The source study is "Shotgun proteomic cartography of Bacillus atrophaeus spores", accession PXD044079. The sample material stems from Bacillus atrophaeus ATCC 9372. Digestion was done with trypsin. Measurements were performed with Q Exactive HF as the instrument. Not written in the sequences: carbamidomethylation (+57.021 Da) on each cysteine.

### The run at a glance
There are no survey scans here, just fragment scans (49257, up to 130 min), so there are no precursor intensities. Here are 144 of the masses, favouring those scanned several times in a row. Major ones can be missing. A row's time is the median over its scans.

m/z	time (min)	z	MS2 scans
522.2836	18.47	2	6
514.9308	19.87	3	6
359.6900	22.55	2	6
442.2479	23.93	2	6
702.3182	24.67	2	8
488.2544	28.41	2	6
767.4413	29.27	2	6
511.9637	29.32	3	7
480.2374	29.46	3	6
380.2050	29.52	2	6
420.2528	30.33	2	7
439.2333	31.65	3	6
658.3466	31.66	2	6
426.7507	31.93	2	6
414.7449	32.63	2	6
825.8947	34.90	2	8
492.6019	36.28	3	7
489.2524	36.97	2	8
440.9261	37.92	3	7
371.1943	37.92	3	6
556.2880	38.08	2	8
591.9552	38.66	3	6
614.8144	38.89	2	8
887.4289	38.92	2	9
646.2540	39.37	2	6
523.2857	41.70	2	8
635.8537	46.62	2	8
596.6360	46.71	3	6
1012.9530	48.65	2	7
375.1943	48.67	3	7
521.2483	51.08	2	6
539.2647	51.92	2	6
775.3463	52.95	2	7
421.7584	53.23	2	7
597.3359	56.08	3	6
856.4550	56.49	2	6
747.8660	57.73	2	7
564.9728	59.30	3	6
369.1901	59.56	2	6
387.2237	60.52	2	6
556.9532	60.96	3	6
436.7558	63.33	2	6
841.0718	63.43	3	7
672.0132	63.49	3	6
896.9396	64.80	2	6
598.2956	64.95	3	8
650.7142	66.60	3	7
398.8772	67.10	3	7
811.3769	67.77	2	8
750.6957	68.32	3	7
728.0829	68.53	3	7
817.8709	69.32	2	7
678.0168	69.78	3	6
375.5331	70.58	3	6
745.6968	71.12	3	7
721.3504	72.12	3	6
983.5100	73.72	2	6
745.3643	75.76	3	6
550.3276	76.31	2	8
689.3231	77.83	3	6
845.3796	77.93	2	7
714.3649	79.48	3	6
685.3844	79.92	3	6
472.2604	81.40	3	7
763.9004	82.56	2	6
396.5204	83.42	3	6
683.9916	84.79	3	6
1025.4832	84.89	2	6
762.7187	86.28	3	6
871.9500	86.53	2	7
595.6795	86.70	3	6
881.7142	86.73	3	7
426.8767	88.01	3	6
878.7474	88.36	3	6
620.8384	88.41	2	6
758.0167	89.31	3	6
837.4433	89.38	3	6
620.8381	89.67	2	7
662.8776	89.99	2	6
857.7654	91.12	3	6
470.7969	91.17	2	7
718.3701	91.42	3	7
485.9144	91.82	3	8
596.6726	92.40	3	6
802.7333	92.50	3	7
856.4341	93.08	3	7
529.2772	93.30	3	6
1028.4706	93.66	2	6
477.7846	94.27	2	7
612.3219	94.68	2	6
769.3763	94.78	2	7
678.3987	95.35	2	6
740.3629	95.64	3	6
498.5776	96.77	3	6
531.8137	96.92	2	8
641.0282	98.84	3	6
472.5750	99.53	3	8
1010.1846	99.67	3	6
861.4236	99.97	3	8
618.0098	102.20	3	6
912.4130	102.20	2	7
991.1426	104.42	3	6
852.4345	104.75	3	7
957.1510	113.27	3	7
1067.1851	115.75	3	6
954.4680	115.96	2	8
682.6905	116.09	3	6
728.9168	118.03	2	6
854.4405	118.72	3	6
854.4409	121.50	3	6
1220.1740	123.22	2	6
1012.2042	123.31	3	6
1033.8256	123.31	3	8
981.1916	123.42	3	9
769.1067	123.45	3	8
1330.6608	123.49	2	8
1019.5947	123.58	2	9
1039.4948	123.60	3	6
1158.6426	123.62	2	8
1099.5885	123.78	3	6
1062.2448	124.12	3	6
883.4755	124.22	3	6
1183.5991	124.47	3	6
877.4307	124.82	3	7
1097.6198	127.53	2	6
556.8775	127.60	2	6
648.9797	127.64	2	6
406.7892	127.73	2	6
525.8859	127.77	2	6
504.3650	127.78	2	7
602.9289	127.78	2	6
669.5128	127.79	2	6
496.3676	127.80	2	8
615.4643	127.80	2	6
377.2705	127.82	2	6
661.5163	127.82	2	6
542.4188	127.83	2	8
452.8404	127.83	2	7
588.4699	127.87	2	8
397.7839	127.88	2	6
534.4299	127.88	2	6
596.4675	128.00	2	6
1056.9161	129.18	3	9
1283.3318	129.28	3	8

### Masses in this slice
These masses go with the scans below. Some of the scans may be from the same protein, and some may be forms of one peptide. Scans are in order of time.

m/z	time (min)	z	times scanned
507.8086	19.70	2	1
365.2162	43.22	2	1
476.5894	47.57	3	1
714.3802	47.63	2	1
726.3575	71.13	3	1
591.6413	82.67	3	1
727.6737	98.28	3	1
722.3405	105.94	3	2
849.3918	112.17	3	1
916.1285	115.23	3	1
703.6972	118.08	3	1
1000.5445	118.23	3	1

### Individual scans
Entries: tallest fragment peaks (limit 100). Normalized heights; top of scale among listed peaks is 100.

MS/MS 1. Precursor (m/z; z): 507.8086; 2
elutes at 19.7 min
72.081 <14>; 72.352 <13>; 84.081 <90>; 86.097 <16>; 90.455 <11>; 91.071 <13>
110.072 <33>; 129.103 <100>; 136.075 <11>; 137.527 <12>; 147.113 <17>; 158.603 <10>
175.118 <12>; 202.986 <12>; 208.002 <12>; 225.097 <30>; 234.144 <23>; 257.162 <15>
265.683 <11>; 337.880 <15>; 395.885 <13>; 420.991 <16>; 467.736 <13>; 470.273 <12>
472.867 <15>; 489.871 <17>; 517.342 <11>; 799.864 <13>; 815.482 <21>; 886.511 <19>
Proposed sequence: KAVFVHVSK (99%)
Source protein: Glycerol-3-phosphate dehydrogenase [NAD(P)+] (gpsA, A0ABM5LY45)
Annotation:
72.081	imm. V
84.081	imm. K-NH3
110.072	imm. H
129.103	y_1-H2O
147.113	y_1
234.144	y_2
470.273	y_4
815.482	y_7
886.511	y_8

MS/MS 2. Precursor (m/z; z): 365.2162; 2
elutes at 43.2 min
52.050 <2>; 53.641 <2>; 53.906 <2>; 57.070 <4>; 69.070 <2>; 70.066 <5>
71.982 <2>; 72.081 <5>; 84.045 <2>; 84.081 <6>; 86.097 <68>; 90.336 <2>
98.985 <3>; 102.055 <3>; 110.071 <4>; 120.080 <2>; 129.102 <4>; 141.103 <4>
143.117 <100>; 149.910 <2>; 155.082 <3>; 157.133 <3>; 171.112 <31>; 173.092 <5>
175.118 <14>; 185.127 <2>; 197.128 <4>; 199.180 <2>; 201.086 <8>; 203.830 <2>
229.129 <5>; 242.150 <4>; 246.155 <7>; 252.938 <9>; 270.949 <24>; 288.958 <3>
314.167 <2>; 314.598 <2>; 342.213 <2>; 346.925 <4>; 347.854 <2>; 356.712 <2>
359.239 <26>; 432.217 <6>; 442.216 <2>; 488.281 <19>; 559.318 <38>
Proposed sequence: GLAEIAR (99%)
Source protein: Glycerol-3-phosphate dehydrogenase [NAD(P)+] (gpsA, A0ABM5LY45)
Annotation:
84.045	imm. E-H2O
86.097	imm. L/I
102.055	imm. E
143.117	a_2
157.133	internal LA-CO
171.112	b_2
173.092	internal AE-CO
175.118	y_1
185.127	internal LA
201.086	internal AE
229.129	y_2-NH3
242.150	b_3
246.155	y_2
314.167	internal LAE
342.213	y_3-NH3
359.239	y_3
488.281	y_4
559.318	y_5

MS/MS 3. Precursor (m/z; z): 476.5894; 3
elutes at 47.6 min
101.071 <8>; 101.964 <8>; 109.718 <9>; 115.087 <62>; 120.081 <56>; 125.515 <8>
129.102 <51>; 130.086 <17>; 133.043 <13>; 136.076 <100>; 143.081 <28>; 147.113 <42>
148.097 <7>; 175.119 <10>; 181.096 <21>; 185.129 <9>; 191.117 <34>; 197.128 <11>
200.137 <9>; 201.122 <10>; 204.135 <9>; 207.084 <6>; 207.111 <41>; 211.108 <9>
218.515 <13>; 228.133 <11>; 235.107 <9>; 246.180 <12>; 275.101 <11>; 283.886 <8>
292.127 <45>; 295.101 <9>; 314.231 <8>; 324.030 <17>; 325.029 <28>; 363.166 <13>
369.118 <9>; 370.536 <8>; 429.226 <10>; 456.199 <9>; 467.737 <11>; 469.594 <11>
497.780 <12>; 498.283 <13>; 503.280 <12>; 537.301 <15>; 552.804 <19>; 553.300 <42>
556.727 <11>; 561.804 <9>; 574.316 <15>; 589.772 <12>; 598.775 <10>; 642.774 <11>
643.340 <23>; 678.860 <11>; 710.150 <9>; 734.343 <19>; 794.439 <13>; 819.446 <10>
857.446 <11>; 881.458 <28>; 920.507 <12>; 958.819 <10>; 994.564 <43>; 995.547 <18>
Proposed sequence: AAYQLSEKYQVK (99%)
Source protein: Glycerol-3-phosphate dehydrogenase [NAD(P)+] (gpsA, A0ABM5LY45)
Annotation:
101.071	imm. Q
115.087	a_2
129.102	y_1-H2O
130.086	y_1-NH3
136.076	imm. Y
143.081	b_2
147.113	y_1
246.180	y_2
363.166	internal AYQ
497.780	y_8(2+)
498.283	y_8(2+) isotope
537.301	y_4
552.804	y_9-H2O(2+)
553.300	y_9-NH3(2+)
561.804	y_9(2+)
643.340	y_10(2+)
678.860	y_11(2+)
794.439	y_6

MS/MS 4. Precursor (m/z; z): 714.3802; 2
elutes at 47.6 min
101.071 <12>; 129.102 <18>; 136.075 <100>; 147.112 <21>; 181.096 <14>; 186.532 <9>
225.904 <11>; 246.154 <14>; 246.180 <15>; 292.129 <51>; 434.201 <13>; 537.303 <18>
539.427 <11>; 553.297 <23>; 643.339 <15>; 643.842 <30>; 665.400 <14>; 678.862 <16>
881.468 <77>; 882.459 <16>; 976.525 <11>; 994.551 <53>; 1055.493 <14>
The same neutral mass as scan 3, at another charge and at about the same time. The peaks in common include that scan's y_1, y_2, y_4, y_10(2+) and y_11(2+).
Proposed sequence: AAYQLSEKYQVK (99%)
Source protein: Glycerol-3-phosphate dehydrogenase [NAD(P)+] (gpsA, A0ABM5LY45)
Annotation:
101.071	imm. Q
129.102	y_1-H2O
136.075	imm. Y
147.112	y_1
246.180	y_2
292.129	internal YQ
434.201	b_4
537.303	y_4
553.297	y_9-NH3(2+)
643.339	y_10(2+)
665.400	y_5
678.862	y_11(2+)
881.468	y_7
994.551	y_8

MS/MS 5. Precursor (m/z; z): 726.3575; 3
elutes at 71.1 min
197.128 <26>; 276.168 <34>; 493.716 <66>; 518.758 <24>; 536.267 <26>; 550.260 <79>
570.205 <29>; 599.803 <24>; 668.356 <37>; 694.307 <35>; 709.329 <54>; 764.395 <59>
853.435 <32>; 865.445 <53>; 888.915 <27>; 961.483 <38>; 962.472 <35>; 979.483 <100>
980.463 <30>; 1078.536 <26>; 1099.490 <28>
Proposed sequence: VKTHEM[Oxidation]EDLVNTFENQVK (90%)
Source protein: Glycerol-3-phosphate dehydrogenase [NAD(P)+] (gpsA, A0ABM5LY45)
Annotation:
493.716	b_8(2+)
550.260	b_9(2+)
599.803	b_10(2+)
764.395	y_6
865.445	y_7
961.483	y_8-H2O
962.472	y_8-NH3
979.483	y_8
1078.536	y_9
1099.490	b_9

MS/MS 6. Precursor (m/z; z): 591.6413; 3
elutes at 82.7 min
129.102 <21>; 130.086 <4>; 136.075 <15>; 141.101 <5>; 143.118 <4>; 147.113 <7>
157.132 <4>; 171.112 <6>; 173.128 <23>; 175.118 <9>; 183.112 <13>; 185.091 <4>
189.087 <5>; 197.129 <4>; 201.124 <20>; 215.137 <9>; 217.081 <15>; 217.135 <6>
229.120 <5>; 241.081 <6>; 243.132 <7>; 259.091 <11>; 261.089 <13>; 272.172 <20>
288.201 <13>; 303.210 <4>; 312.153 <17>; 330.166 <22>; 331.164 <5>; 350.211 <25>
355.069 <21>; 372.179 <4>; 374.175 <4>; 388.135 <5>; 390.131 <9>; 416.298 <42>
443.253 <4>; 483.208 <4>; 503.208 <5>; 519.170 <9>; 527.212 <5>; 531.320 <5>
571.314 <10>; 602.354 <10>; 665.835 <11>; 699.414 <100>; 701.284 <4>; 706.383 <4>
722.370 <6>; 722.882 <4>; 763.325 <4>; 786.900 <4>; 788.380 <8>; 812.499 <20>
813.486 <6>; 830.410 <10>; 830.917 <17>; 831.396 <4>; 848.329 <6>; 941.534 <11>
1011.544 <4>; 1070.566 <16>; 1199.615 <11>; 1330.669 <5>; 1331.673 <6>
Proposed sequence: ISEIMEEELPADIRK (99%)
Source protein: Glycerol-3-phosphate dehydrogenase [NAD(P)+] (gpsA, A0ABM5LY45)
Annotation:
129.102	y_1-H2O
130.086	y_1-NH3
147.113	y_1
173.128	a_2
183.112	b_2-H2O
189.087	internal SE-CO
201.124	b_2
215.137	internal EI-CO
217.081	internal SE
229.120	internal DI
241.081	internal EE-H2O
243.132	internal EI
259.091	internal EE
261.089	internal ME
303.210	y_2
312.153	b_3-H2O
330.166	b_3
350.211	y_6(2+)
372.179	internal EEL
374.175	internal EIM
388.135	internal EEE
390.131	internal MEE
416.298	y_3
443.253	b_4
531.320	y_4
602.354	y_5
665.835	y_11(2+)
699.414	y_6
722.370	y_12(2+)
786.900	y_13(2+)
812.499	y_7
830.410	y_14(2+)
830.917	y_14(2+) isotope
941.534	y_8
1070.566	y_9
1199.615	y_10
1330.669	y_11
1331.673	y_11 isotope

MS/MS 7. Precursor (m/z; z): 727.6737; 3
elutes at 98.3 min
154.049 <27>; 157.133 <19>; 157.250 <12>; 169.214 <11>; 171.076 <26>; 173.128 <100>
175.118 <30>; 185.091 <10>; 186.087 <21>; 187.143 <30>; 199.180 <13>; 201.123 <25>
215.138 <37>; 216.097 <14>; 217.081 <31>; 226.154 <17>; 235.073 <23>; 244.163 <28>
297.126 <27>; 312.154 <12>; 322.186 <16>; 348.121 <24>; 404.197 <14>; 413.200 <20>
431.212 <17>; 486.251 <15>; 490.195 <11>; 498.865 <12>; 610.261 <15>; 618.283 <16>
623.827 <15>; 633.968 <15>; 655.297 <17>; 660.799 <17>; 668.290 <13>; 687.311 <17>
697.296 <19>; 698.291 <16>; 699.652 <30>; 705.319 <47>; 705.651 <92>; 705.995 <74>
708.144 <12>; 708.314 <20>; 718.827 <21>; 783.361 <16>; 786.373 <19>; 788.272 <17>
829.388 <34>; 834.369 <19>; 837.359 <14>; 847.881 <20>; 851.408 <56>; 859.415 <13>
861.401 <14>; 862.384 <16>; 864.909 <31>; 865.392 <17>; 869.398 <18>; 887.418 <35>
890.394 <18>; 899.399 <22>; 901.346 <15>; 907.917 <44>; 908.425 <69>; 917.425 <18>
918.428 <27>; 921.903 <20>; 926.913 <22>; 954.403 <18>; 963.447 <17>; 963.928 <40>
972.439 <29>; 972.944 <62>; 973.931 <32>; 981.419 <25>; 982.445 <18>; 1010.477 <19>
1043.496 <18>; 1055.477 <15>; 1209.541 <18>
Proposed sequence: SIQSAEEVQDLFM[Oxidation]NHNFR (99%)
Source protein: Glycerol-3-phosphate dehydrogenase [NAD(P)+] (gpsA, A0ABM5LY45)
Annotation:
173.128	a_2
175.118	y_1
201.123	b_2
312.154	b_3-NH3
322.186	y_2
783.361	y_12(2+)
834.369	y_6
847.881	y_13(2+)
921.903	b_16-NH3(2+)
926.913	y_15(2+)
1209.541	y_9

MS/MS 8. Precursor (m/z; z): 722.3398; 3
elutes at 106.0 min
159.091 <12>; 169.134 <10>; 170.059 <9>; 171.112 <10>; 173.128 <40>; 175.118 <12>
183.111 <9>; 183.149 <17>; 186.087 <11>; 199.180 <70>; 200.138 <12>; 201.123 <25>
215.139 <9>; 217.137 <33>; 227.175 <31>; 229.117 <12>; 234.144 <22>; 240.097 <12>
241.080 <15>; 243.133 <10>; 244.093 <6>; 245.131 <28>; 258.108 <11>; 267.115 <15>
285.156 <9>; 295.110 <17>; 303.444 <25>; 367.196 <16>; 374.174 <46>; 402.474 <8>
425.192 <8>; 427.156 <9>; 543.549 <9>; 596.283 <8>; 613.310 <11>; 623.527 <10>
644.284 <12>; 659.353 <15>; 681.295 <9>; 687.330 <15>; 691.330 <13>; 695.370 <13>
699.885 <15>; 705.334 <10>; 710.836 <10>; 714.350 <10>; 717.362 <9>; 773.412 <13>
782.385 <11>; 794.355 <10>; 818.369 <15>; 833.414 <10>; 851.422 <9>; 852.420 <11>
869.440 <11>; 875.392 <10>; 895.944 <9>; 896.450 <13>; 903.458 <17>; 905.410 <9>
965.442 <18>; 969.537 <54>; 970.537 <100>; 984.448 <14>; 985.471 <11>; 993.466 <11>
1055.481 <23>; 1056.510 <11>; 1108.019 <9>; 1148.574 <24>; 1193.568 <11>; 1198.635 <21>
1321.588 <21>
Relative to scan 7, the neutral mass is about 16.00 Da lighter. The peaks in common include scan 7's b_2 and y_1. Moved by the same mass: that scan's y_6 to 818.369.
Proposed sequence: SIQSAEEVQDLFMNHNFR (99%)
Source protein: Glycerol-3-phosphate dehydrogenase [NAD(P)+] (gpsA, A0ABM5LY45)
Annotation:
173.128	a_2
175.118	y_1
183.111	b_2-H2O
201.123	b_2
687.330	y_5
710.836	y_11(2+)
818.369	y_6
875.392	y_14(2+)
965.442	y_7
1193.568	y_9
1321.588	y_10

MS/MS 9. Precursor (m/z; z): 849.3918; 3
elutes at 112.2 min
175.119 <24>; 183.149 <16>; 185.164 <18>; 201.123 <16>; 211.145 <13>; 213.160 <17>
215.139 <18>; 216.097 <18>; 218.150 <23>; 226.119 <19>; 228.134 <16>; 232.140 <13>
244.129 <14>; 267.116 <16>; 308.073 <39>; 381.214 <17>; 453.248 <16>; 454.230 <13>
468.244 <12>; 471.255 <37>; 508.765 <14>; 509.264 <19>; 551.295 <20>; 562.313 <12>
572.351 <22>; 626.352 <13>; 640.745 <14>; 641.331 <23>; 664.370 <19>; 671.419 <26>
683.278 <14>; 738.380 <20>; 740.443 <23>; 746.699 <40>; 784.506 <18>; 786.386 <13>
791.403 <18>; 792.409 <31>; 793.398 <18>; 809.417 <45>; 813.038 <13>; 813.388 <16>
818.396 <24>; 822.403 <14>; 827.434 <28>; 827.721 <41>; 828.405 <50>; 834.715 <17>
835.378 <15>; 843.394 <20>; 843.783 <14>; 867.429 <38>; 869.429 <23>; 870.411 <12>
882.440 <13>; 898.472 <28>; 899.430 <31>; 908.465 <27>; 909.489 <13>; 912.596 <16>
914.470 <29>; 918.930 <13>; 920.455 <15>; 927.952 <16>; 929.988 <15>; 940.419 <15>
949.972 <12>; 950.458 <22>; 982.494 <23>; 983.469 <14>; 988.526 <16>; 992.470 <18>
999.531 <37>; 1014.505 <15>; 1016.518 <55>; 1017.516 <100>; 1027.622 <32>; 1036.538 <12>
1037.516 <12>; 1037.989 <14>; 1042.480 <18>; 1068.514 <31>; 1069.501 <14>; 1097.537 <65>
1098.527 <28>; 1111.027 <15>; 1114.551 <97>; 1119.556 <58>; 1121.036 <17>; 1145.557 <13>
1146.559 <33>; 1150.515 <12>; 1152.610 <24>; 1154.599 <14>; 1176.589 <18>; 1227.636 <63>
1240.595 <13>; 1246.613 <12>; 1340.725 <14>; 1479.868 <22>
Proposed sequence: unknown

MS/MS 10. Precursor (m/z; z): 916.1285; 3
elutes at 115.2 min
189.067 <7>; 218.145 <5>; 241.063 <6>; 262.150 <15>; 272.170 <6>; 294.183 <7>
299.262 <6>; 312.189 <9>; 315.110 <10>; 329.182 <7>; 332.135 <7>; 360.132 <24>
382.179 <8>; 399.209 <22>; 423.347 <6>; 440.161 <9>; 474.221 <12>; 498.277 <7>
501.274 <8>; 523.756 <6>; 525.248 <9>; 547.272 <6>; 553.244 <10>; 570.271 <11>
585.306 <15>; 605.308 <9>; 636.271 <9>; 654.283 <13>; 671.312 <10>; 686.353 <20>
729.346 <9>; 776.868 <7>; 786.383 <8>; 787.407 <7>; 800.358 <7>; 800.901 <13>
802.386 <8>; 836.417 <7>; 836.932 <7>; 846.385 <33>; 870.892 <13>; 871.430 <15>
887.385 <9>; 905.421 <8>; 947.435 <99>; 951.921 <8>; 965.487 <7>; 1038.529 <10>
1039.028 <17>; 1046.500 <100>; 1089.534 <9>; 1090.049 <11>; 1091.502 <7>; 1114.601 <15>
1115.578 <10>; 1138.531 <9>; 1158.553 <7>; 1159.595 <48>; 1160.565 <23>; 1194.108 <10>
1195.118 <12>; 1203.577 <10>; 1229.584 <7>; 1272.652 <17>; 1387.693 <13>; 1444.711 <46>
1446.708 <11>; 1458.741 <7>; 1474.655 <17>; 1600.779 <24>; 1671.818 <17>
Proposed sequence: MGGNPLTFSGLAGVGDLIVTCTSVHSR (99%)
Source protein: Glycerol-3-phosphate dehydrogenase [NAD(P)+] (gpsA, A0ABM5LY45)
Annotation:
189.067	b_2
262.150	y_2
312.189	internal PLT
329.182	internal SGLA
332.135	a_4
360.132	b_4
382.179	y_3-NH3
399.209	y_3
440.161	b_5-NH3
474.221	y_8(2+)
498.277	y_4
523.756	y_9(2+)
553.244	b_6-NH3
570.271	b_6
585.306	y_5
654.283	b_7-NH3
671.312	b_7
686.353	y_6
800.901	y_15(2+)
836.417	y_16(2+)
846.385	y_7
905.421	b_9
947.435	y_8
1038.529	y_20(2+)
1039.028	y_20(2+) isotope
1046.500	y_9
1159.595	y_10
1194.108	y_23(2+)
1203.577	b_13
1272.652	y_11
1387.693	y_12
1444.711	y_13
1600.779	y_15
1671.818	y_16

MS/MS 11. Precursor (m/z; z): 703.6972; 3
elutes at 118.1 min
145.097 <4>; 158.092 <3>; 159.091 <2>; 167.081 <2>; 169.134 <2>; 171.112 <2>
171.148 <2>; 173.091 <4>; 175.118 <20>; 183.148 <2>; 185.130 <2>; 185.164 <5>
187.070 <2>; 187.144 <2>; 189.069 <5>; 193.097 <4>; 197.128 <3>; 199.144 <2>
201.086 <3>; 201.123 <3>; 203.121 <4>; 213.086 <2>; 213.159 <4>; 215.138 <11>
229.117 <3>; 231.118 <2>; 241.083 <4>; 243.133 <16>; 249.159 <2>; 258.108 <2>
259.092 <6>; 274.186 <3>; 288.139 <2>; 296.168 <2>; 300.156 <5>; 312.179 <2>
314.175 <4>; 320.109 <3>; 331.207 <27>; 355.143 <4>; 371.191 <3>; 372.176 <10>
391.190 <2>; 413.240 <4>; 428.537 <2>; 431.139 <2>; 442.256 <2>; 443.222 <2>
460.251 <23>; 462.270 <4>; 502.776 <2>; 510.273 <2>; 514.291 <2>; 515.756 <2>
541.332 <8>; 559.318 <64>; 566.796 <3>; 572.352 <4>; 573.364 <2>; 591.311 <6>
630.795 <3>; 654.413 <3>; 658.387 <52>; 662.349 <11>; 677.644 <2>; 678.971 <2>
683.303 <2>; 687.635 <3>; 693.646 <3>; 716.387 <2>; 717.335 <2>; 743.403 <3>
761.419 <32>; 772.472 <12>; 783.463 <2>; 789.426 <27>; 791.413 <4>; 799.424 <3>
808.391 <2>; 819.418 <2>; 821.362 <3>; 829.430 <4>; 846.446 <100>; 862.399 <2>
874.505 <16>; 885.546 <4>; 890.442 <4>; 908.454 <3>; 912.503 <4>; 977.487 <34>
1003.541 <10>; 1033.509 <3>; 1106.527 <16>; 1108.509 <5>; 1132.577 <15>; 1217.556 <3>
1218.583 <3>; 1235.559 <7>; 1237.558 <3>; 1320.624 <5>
Proposed sequence: GYKLEAVLEEMGMVVEGVR (99%)
Source protein: Glycerol-3-phosphate dehydrogenase [NAD(P)+] (gpsA, A0ABM5LY45)
Annotation:
158.092	y_1-NH3
171.112	internal AV
171.148	internal VV-CO
173.091	internal EA-CO
175.118	y_1
185.164	internal VL-CO
187.070	internal EG
189.069	internal MG
193.097	a_2
199.144	internal VV
201.086	internal EA
201.123	internal VE-CO
213.159	internal VL
215.138	internal LE-CO
229.117	internal VE
241.083	internal EE-H2O
243.133	internal LE
259.092	internal EE
274.186	y_2
288.139	internal GMV
300.156	internal EAV
320.109	internal MGM
331.207	y_3
372.176	internal LEE
413.240	internal LEAV
443.222	y_4-NH3
460.251	y_4
462.270	b_4
559.318	y_5
566.796	b_10(2+)
591.311	b_5
658.387	y_6
662.349	b_6
717.335	b_13-H2O(2+)
743.403	b_7-H2O
761.419	b_7
789.426	y_7
846.446	y_8
874.505	b_8
977.487	y_9
1003.541	b_9
1106.527	y_10
1132.577	b_10
1217.556	y_11-H2O

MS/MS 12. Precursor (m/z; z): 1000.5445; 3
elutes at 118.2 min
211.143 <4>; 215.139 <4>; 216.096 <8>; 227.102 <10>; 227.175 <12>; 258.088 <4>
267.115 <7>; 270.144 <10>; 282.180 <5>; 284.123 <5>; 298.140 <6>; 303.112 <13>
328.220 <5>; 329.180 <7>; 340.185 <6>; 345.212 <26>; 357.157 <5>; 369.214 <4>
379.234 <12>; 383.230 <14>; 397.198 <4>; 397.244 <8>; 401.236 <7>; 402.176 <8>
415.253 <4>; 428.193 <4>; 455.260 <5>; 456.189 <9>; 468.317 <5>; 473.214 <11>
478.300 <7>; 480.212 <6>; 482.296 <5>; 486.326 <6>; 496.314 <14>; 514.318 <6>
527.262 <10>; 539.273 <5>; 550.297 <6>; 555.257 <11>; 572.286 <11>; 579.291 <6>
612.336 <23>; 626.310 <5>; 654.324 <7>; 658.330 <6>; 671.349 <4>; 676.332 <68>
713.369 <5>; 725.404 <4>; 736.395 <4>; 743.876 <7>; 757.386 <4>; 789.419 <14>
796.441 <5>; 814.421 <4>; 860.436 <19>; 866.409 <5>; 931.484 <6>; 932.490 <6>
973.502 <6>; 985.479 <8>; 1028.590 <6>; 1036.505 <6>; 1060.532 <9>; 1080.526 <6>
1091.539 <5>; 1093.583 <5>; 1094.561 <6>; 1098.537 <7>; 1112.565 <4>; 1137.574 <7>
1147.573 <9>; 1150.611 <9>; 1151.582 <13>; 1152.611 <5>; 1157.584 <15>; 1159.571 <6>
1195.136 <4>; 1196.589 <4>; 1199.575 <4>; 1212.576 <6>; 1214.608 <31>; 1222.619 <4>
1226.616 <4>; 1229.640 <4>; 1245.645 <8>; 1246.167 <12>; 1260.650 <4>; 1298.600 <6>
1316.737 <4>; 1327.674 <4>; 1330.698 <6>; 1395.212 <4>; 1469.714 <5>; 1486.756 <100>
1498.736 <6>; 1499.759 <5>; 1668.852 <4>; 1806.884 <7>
Proposed sequence: LPEGITGTTDLQESLKDVDFIIVAVPTK (90%)
Source protein: Glycerol-3-phosphate dehydrogenase [NAD(P)+] (gpsA, A0ABM5LY45)
Annotation:
211.143	b_2
340.185	b_3
345.212	y_3
985.479	b_10
1080.526	b_20(2+)
1195.136	y_22(2+)
1226.616	b_12
1245.645	y_23(2+)
1316.737	y_12
1330.698	y_25(2+)

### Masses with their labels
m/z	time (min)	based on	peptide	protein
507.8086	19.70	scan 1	KAVFVHVSK	gpsA
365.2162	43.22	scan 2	GLAEIAR	gpsA
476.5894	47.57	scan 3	AAYQLSEKYQVK	gpsA
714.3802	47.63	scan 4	AAYQLSEKYQVK	gpsA
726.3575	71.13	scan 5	VKTHEM[Oxidation]EDLVNTFENQVK	gpsA
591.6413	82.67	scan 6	ISEIMEEELPADIRK	gpsA
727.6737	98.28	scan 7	SIQSAEEVQDLFM[Oxidation]NHNFR	gpsA
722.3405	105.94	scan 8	SIQSAEEVQDLFMNHNFR	gpsA
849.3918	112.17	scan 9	unassigned	-
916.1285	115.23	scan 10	MGGNPLTFSGLAGVGDLIVTCTSVHSR	gpsA
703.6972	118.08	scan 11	GYKLEAVLEEMGMVVEGVR	gpsA
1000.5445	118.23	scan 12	LPEGITGTTDLQESLKDVDFIIVAVPTK	gpsA

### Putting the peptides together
- Scans 1, 2, 3, 4, 5, 6, 7, 8, 10, 11 and 12: 9 peptides of Glycerol-3-phosphate dehydrogenase [NAD(P)+] (gpsA, A0ABM5LY45). These scans cover residues 55-82, 98-106, 116-130, 158-175, 219-225, 230-256, 267-285, 289-300 and 328-345 of its 345 residues.